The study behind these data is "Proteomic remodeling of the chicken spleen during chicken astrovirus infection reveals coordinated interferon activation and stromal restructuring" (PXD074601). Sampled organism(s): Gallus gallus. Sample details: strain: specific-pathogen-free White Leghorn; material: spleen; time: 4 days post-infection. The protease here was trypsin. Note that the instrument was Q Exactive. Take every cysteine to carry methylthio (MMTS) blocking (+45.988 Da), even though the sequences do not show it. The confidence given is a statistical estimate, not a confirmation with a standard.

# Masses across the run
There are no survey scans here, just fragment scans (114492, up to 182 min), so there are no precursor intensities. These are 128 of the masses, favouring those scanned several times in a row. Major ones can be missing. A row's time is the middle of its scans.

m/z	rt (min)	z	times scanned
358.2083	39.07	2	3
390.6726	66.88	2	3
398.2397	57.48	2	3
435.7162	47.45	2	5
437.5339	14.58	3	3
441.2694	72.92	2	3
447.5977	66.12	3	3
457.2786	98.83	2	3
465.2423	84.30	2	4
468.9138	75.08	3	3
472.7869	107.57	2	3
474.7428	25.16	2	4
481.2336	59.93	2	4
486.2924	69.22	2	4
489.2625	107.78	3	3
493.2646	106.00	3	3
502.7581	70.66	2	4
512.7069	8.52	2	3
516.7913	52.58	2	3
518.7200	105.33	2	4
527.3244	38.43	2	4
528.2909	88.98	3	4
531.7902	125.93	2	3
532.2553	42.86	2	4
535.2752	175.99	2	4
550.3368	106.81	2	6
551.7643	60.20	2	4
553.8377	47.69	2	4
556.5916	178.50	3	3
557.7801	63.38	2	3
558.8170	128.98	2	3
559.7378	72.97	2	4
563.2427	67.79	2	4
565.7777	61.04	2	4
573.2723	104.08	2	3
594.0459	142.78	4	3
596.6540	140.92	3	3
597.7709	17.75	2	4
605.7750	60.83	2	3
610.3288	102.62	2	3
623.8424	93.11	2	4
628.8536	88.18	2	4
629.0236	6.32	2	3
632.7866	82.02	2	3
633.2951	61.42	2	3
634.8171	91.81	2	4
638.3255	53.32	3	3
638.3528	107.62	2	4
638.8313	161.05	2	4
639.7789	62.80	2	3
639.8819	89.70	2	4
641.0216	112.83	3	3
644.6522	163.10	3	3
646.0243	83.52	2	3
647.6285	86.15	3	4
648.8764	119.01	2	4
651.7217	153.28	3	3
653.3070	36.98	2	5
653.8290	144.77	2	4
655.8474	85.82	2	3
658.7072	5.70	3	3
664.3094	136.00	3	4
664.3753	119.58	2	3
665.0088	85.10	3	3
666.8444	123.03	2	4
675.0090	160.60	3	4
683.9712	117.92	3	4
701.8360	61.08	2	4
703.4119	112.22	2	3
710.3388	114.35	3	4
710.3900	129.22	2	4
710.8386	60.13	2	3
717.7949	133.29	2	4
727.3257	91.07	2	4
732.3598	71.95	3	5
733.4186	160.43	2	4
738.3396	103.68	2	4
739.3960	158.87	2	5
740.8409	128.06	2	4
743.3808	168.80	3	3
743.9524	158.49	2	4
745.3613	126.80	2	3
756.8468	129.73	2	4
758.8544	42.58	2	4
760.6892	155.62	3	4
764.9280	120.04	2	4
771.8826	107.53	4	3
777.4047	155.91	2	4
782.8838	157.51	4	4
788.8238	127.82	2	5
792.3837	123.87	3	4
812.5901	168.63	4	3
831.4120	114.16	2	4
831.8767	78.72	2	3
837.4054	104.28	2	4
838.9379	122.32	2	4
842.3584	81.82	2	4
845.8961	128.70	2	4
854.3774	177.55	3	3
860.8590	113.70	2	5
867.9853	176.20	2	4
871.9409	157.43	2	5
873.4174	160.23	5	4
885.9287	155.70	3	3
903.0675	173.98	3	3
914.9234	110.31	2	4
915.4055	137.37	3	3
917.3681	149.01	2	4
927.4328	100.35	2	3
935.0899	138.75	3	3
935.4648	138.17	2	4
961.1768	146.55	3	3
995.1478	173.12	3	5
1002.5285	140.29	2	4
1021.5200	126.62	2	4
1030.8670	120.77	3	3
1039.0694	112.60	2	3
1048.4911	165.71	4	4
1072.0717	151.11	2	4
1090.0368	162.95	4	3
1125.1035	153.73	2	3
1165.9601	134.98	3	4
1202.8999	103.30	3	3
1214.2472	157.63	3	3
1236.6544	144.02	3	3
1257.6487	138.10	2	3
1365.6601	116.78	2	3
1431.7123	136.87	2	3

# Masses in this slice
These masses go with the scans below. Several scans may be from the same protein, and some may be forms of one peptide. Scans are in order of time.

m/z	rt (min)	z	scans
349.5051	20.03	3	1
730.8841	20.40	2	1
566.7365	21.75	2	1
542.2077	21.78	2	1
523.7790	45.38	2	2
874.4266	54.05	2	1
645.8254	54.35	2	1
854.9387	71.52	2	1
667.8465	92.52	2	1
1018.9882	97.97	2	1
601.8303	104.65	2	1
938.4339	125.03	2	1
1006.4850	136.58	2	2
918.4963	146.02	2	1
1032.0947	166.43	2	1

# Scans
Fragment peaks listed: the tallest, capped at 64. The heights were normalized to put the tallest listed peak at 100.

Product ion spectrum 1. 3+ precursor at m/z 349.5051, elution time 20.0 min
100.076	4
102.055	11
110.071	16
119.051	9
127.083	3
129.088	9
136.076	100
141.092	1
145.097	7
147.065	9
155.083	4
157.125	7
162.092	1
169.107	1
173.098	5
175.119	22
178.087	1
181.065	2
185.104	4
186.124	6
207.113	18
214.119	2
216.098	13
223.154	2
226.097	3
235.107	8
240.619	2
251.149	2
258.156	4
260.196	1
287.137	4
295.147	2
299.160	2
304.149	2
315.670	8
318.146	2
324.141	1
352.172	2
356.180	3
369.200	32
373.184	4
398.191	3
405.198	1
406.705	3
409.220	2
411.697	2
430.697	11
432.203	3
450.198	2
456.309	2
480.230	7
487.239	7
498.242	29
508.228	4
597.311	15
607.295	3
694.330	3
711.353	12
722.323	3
Peak labels:
  175.12 y1
  369.20 y3
  185.10 y3^2
  498.24 y4
  597.31 y5
  299.16 y5^2
  711.35 y6
  356.18 y6^2
  406.71 y7^2
  235.11 b2
  450.20 b4
  352.17 y3-NH3
  480.23 y4-H2O
  240.62 y4-H2O^2
  694.33 y6-NH3
  398.19 y7-NH3^2
  318.15 b3-H2O
  207.11 a2
  186.12 int NV-CO
  214.12 int NV
  216.10 int TN
  287.14 int ATN
  102.06 imm. E
  110.07 imm. H
  136.08 imm. Y
ID: YATNVEGHR - firm
Protein: Poly [ADP-ribose] polymerase (A0A8V0ZUP5)

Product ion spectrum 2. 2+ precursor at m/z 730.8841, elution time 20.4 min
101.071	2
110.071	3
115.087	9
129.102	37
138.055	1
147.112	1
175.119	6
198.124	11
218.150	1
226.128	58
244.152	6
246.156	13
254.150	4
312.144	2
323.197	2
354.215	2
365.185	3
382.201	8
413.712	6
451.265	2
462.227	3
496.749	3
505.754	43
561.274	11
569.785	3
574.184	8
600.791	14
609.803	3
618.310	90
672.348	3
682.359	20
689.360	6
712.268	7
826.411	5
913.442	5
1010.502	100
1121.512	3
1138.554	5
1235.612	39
Peak labels:
  175.12 y1
  246.16 y2
  462.23 y4
  689.36 y6
  826.41 y7
  413.71 y7^2
  913.44 y8
  1010.50 y9
  505.75 y9^2
  1138.55 y10
  569.79 y10^2
  1235.61 y11
  618.31 y11^2
  682.36 y12^2
  451.27 b4
  496.75 y9-H2O^2
  561.27 y10-NH3^2
  609.80 y11-NH3^2
  354.22 int KPQ
  101.07 imm. Q
  110.07 imm. H
ID: PKPQPSHNLSEAR - firm
Protein: Synaptopodin (SYNPO, A0A8V0YQQ2)

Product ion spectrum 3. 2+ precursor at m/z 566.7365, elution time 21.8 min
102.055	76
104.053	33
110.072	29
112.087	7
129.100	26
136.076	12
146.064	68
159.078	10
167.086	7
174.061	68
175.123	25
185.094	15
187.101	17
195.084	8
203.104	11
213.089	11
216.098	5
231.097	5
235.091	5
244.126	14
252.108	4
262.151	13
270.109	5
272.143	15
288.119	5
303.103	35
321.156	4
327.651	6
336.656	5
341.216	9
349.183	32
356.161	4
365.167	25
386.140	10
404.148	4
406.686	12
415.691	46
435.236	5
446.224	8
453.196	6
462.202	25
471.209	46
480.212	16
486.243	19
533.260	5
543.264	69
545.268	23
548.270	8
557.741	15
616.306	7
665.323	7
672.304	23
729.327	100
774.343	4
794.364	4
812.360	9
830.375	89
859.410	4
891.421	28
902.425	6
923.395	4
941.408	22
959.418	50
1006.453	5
Peak labels:
  262.15 y2
  349.18 y3
  486.24 y4
  543.26 y5
  672.30 y6
  336.66 y6^2
  729.33 y7
  365.17 y7^2
  830.38 y8
  415.69 y8^2
  959.42 y9
  480.21 y9^2
  174.06 b1
  303.10 b2
  404.15 b3
  327.65 y6-H2O^2
  356.16 y7-H2O^2
  812.36 y8-H2O
  406.69 y8-H2O^2
  941.41 y9-H2O
  471.21 y9-H2O^2
  386.14 b3-H2O
  146.06 a1
  203.10 int ET-CO
  213.09 int ET-H2O
  231.10 int ET
  270.11 int ETG-H2O
  288.12 int ETG
  102.06 imm. E
  104.05 imm. M
  110.07 imm. H
  112.09 imm. R-NH3
ID: (ac)-METGEGHSSR - firm
Protein: Synaptopodin (SYNPO, A0A8V0YQQ2)

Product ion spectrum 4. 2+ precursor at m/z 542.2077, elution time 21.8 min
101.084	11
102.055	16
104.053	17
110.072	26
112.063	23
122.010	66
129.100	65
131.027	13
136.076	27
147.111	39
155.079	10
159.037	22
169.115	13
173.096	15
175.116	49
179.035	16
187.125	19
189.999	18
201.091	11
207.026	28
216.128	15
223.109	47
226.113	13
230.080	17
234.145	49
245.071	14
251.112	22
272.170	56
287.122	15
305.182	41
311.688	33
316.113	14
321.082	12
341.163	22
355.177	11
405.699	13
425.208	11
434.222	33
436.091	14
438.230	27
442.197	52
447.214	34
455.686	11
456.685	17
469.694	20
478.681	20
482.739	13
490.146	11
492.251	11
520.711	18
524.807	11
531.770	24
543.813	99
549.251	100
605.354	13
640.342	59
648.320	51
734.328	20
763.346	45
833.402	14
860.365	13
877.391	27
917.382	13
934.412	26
Peak labels:
  147.11 y1
  234.15 y2
  305.18 y3
  434.22 y4
  549.25 y5
  648.32 y6
  763.35 y7
  877.39 y8
  934.41 y9
  207.03 b2
  436.09 b4
  860.37 y8-NH3
  917.38 y9-NH3
  122.01 a1
  316.11 int DEA
  102.06 imm. E
ID: CGNDVDEASK - firm
Protein: Poly [ADP-ribose] polymerase (A0A8V0ZUP5)

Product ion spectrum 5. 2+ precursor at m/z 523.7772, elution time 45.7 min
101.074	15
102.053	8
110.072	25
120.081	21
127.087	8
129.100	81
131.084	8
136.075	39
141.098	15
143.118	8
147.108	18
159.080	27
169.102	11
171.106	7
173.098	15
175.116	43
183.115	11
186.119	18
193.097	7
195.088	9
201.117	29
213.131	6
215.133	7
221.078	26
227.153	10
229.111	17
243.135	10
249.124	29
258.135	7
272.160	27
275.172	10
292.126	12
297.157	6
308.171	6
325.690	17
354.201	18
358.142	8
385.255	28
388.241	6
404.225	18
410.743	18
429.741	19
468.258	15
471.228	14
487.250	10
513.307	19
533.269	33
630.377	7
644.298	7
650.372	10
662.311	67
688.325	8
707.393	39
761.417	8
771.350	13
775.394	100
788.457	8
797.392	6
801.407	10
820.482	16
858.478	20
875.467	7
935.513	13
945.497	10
Peak labels:
  404.23 y4
  533.27 y5
  662.31 y6
  775.39 y7
  945.50 y9
  272.16 b3
  801.41 b8
  258.14 y5-H2O^2
  644.30 y6-H2O
ID: TGILEESAAR - firm
Protein: Synaptopodin (SYNPO, A0A8V0YQQ2)

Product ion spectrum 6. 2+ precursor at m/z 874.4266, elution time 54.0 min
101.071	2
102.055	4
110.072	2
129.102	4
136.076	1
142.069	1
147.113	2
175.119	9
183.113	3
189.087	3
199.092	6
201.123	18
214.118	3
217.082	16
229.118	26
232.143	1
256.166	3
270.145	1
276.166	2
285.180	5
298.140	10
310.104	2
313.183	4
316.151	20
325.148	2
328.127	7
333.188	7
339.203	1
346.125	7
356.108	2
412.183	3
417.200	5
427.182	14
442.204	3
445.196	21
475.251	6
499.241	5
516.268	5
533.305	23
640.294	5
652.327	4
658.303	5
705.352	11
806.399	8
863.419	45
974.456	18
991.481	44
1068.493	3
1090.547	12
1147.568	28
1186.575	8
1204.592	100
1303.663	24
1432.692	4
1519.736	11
Peak labels:
  175.12 y1
  276.17 y2
  333.19 y3
  533.31 y5
  705.35 y7
  806.40 y8
  863.42 y9
  991.48 y10
  1090.55 y11
  1147.57 y12
  1204.59 y13
  1303.66 y14
  1432.69 y15
  1519.74 y16
  229.12 b2
  316.15 b3
  445.20 b4
  658.30 b7
  974.46 y10-NH3
  1186.58 y13-H2O
  298.14 b3-H2O
  427.18 b4-H2O
  640.29 b7-H2O
  201.12 a2
  417.20 a4
  189.09 int ES-CO
  214.12 int VGG
  217.08 int ES
  346.13 int ESE
  101.07 imm. Q
  102.06 imm. E
ID: VESEVGGVQGTGDSLGTR - firm
Protein: Synaptopodin (SYNPO, A0A8V0YQQ2)

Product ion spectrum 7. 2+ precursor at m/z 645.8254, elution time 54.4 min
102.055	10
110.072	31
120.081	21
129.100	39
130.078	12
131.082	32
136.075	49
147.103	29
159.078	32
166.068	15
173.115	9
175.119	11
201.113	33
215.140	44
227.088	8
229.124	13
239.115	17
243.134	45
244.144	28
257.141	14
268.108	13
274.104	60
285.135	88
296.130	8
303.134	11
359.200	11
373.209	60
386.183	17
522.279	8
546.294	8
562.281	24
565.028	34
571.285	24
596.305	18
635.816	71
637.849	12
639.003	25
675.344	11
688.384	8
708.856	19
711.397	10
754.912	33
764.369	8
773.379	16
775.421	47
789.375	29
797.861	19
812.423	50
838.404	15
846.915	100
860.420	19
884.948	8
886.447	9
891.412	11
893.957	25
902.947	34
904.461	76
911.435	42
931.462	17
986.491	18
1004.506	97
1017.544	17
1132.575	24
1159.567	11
Peak labels:
  373.21 y3
  688.38 y6
  775.42 y7
  904.46 y8
  1017.54 y9
  1132.58 y10
  159.08 b2
  274.10 b3
  886.45 y8-H2O
  131.08 a2
  102.06 imm. E
ID: SADLESTTLPEK - firm
Protein: Poly [ADP-ribose] polymerase (A0A8V0ZUP5)

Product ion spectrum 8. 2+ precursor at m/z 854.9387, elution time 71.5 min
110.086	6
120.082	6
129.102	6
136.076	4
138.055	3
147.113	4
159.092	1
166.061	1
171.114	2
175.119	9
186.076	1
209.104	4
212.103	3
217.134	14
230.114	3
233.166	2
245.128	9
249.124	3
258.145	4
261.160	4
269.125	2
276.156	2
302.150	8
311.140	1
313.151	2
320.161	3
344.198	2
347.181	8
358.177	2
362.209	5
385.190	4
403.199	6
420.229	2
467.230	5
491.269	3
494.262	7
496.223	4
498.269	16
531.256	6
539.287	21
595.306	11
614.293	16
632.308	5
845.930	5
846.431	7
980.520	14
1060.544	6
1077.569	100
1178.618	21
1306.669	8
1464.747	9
Peak labels:
  175.12 y1
  498.27 y4
  980.52 y9
  1077.57 y10
  539.29 y10^2
  1178.62 y11
  1306.67 y12
  1464.75 y14
  245.13 b2
  302.15 b3
  403.20 b4
  531.26 b5
  632.31 b6
  1060.54 y10-NH3
  385.19 b4-H2O
  614.29 b6-H2O
  217.13 a2
  845.93 precursor-H2O^2
  846.43 precursor-NH3^2
  171.11 int GL
  212.10 int TQ-H2O
  230.11 int TQ
  258.15 int GLS
  313.15 int SQP
  120.08 imm. F
ID: PFGTQTPPGLSQPPER - firm
Protein: Synaptopodin (SYNPO, A0A8V0YQQ2)

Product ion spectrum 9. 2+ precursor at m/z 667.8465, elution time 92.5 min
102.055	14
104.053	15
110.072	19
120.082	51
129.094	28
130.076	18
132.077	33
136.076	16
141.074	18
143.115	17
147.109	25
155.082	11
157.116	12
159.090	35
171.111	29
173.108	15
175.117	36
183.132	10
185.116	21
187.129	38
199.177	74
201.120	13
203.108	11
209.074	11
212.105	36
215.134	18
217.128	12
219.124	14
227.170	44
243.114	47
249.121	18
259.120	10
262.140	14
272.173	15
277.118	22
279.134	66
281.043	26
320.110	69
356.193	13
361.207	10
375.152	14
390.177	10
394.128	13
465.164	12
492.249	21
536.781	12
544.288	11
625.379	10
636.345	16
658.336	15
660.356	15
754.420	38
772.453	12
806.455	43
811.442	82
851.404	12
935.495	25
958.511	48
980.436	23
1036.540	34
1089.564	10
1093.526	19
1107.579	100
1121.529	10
Peak labels:
  175.12 y1
  544.29 y5
  754.42 y7
  811.44 y8
  958.51 y9
  212.11 b3-H2O
  120.08 imm. F
ID: GTAFFGPISNPAR - good
Protein: Poly [ADP-ribose] polymerase (A0A8V0ZUP5)
Likely co-fragmented peptide: IIATEGIQGLYR/2 at m/z 667.38, with y5 636.35, y7 806.46, y8 935.50, y9 1036.54, y10 1107.58

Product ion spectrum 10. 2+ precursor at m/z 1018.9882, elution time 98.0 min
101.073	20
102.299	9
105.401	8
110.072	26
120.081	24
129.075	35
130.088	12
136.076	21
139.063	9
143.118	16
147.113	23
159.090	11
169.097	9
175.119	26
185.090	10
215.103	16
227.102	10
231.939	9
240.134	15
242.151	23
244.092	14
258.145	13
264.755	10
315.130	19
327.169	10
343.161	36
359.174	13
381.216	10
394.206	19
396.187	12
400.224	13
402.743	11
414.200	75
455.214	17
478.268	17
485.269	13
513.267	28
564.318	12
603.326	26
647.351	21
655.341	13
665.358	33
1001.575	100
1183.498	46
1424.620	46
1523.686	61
Peak labels:
  147.11 y1
  1183.50 y10
  215.10 b2
  343.16 b3
  414.20 b4
  513.27 b5
  130.09 y1-NH3
  258.15 y2-H2O
  396.19 b4-H2O
  485.27 a5
  315.13 int DQA
ID: VDQAVVQICGESEKEVEK isolated at M+1 - good
Protein: Poly [ADP-ribose] polymerase (A0A8V0ZUP5)

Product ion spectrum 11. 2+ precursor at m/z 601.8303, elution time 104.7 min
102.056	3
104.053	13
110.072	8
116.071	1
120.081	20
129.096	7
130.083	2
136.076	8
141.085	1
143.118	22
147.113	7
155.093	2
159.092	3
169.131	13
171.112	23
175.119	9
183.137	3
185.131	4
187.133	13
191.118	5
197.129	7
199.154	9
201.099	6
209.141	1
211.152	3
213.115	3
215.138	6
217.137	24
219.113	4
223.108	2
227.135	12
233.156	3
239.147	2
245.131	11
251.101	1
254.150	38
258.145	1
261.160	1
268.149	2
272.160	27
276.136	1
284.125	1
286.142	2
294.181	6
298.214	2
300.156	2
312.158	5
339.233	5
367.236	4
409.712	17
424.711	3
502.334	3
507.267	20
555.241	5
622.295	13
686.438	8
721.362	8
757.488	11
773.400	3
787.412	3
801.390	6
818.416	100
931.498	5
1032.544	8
Compared with scan 5, this peptide measures about 156.11 Da heavier. Shared peaks include scan 5's b3 and b8. Shifted by that mass: that scan's y6 to 818.42 (y7 here), y7 to 931.50 (y8 here).
Peak labels:
  175.12 y1
  818.42 y7
  409.71 y7^2
  931.50 y8
  272.16 b3
  801.39 b8
  254.15 b3-H2O
  367.24 b4-H2O
  773.40 a8
  102.06 imm. E
ID: TGILEESAARR - fair
Protein: Synaptopodin (SYNPO, A0A8V0YQQ2), if the peptide is right

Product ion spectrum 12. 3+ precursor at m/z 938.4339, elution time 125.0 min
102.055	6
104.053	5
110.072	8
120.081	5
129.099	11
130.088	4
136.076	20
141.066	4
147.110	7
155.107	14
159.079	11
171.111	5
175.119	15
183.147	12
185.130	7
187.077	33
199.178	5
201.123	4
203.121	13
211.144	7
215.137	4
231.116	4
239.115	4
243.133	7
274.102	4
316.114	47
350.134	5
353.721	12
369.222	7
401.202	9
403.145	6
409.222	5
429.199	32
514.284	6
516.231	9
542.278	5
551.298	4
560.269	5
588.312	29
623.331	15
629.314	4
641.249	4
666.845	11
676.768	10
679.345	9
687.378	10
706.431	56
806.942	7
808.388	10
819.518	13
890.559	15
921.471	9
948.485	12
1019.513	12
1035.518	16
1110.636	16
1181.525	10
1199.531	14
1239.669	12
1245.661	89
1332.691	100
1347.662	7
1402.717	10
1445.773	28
Peak labels:
  175.12 y1
  588.31 y6
  687.38 y7
  948.49 y9
  1019.51 y10
  1347.66 y14
  641.25 b12^2
  676.77 b13^2
  409.22 y8-NH3^2
  102.06 a1
  239.12 a2
  110.07 imm. H
  120.08 imm. F
ID: EHGDPGAEDEPFALGAEAANFVPASASR isolated at M+1 - fair
Protein: Synaptopodin (SYNPO, A0A8V0YQQ2), if the peptide is right

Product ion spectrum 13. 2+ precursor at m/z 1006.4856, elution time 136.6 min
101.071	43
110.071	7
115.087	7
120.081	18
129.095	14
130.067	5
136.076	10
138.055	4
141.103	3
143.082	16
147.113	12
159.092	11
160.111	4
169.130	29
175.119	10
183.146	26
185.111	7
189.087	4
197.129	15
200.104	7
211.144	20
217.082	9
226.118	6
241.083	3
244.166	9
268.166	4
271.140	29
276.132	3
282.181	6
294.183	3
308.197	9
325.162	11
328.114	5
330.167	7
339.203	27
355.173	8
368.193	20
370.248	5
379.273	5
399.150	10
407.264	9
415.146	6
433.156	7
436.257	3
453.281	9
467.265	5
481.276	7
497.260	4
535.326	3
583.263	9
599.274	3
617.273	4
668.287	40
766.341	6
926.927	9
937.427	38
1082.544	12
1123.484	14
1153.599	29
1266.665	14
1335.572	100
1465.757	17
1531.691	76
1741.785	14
Peak labels:
  147.11 y1
  583.26 y5
  937.43 y8
  1123.48 y10
  1335.57 y12
  668.29 y12^2
  1531.69 y14
  766.34 y14^2
  143.08 b2
  271.14 b3
  368.19 b4
  481.28 b5
  926.93 y17-NH3^2
  115.09 a2
  453.28 a5
  197.13 int PV
  200.10 int AQ
  211.14 int PL
  226.12 int QP
  294.18 int PVP
  308.20 int PLP
  328.11 int PDD
  339.20 int QPL
  355.17 int PAW
  399.15 int PDDA
  407.26 int PLPV
  436.26 int QPLP
  101.07 imm. Q
  159.09 imm. W
ID: AAQPLPVPDDAPAWSSCLK - firm
Protein: Synaptopodin (SYNPO, A0A8V0YQQ2)

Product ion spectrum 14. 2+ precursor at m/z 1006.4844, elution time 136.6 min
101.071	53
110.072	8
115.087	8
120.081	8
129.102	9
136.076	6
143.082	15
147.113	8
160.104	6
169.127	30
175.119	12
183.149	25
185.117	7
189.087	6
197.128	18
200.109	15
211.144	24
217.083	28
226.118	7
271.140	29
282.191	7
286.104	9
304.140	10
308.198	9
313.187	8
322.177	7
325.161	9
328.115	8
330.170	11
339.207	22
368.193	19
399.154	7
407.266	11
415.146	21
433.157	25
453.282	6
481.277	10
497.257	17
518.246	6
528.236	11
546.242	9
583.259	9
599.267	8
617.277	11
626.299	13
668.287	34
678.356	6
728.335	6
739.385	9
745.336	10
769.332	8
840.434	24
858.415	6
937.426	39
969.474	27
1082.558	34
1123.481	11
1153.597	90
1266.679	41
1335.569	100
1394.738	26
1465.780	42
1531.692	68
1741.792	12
Same precursor as scan 13 and at about the same time. The peaks in common include that scan's b5, y1, y5, y8, y10, y12, y12^2 and y14.
Peak labels:
  147.11 y1
  583.26 y5
  769.33 y6
  937.43 y8
  1123.48 y10
  1335.57 y12
  668.29 y12^2
  1531.69 y14
  143.08 b2
  271.14 b3
  368.19 b4
  481.28 b5
  129.10 y1-H2O
  115.09 a2
  453.28 a5
  308.20 int PLP
  328.12 int PDD
  399.15 int PDDA
  407.27 int PLPV
  101.07 imm. Q
ID: AAQPLPVPDDAPAWSSCLK - firm
Protein: Synaptopodin (SYNPO, A0A8V0YQQ2)

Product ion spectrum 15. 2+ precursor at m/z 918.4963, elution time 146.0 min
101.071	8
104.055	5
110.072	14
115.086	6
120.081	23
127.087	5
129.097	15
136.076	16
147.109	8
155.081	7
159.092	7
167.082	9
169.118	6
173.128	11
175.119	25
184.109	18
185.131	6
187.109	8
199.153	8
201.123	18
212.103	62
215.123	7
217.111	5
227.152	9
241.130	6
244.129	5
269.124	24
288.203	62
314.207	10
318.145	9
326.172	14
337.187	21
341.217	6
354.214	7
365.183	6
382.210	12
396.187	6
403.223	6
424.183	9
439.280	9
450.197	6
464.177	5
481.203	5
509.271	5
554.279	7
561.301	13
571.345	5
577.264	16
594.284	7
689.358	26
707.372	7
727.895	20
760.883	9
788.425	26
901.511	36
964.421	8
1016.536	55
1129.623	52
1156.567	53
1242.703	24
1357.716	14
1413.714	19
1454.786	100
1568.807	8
Peak labels:
  175.12 y1
  288.20 y2
  403.22 y3
  561.30 y5
  689.36 y6
  788.43 y7
  901.51 y8
  1016.54 y9
  1129.62 y10
  1242.70 y11
  1357.72 y12
  1454.79 y13
  727.90 y13^2
  1568.81 y14
  382.21 b4
  594.28 b6
  707.37 b7
  365.18 b4-NH3
  577.26 b6-NH3
  354.21 a4
  127.09 int GP-CO
  155.08 int GP
  184.11 int PN-CO
  212.10 int PN
  269.12 int GPN
  326.17 int PDL
  341.22 int LVQ
  424.18 int PNPD
  554.28 int PDLLD
  101.07 imm. Q
ID: LGPNPDLLDLVQSADIR - firm
Protein: Synaptopodin (SYNPO, A0A8V0YQQ2)

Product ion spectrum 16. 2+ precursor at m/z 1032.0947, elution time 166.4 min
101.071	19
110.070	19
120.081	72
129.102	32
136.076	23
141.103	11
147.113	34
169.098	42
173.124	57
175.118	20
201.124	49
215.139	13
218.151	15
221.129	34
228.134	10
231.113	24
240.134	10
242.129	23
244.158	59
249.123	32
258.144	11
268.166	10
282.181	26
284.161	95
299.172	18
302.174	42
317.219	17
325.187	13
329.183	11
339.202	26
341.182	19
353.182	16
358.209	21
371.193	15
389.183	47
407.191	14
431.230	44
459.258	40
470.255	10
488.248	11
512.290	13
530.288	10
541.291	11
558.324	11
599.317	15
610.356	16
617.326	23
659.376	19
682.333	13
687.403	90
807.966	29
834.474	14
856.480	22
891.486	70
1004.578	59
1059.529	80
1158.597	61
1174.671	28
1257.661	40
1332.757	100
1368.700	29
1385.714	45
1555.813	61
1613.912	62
Peak labels:
  147.11 y1
  218.15 y2
  317.22 y3
  687.40 y7
  834.47 y8
  891.49 y9
  1004.58 y10
  1174.67 y12
  1332.76 y14
  1613.91 y17
  201.12 b2
  302.17 b3
  617.33 b6
  129.10 y1-H2O
  284.16 b3-H2O
  431.23 b4-H2O
  599.32 b6-H2O
  141.10 int PA-CO
  169.10 int PA
  215.14 int IT
  221.13 int TF-CO
  231.11 int TF-H2O
  249.12 int TF
  282.18 int PAI
  329.18 int IGTG
  339.20 int PAIG
  371.19 int PSSV
  389.18 int GFPS
  459.26 int ITFP
  120.08 imm. F
ID: SITFPAIGTGILGFPSSVVAK isolated at M+1 - good
Protein: Poly [ADP-ribose] polymerase (A0A8V0ZUP5)

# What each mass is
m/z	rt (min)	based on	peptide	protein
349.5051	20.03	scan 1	YATNVEGHR	Poly [ADP-ribose] polymerase (A0A8V0ZUP5)
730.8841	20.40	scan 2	PKPQPSHNLSEAR	SYNPO
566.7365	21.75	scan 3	(ac)-METGEGHSSR	SYNPO
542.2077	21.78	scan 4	CGNDVDEASK	Poly [ADP-ribose] polymerase (A0A8V0ZUP5)
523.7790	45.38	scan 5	TGILEESAAR	SYNPO
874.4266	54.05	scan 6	VESEVGGVQGTGDSLGTR	SYNPO
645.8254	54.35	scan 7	SADLESTTLPEK	Poly [ADP-ribose] polymerase (A0A8V0ZUP5)
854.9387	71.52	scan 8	PFGTQTPPGLSQPPER	SYNPO
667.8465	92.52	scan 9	GTAFFGPISNPAR	Poly [ADP-ribose] polymerase (A0A8V0ZUP5)
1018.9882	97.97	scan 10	VDQAVVQICGESEKEVEK isolated at M+1	Poly [ADP-ribose] polymerase (A0A8V0ZUP5)
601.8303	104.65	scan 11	TGILEESAARR (uncertain)	SYNPO, if the peptide is right
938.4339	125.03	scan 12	EHGDPGAEDEPFALGAEAANFVPASASR isolated at M+1 (uncertain)	SYNPO, if the peptide is right
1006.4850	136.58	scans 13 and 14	AAQPLPVPDDAPAWSSCLK	SYNPO
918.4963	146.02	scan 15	LGPNPDLLDLVQSADIR	SYNPO
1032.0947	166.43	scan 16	SITFPAIGTGILGFPSSVVAK isolated at M+1	Poly [ADP-ribose] polymerase (A0A8V0ZUP5)

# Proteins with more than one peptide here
- Scans 1, 4, 7, 9, 10 and 16: 6 peptides of Poly [ADP-ribose] polymerase (A0A8V0ZUP5). These scans cover residues 1217-1237, 1281-1303, 1510-1527, 1668-1676 and 1685-1696 of its 1891 residues.
- Scans 2, 3, 5, 6, 8, 13, 14 and 15: 7 peptides of Synaptopodin (SYNPO, A0A8V0YQQ2). These scans cover residues 151-160, 205-222, 483-498, 556-565, 581-597, 630-648 and 656-668 of its 1114 residues. Scans 11 and 12 may belong here too.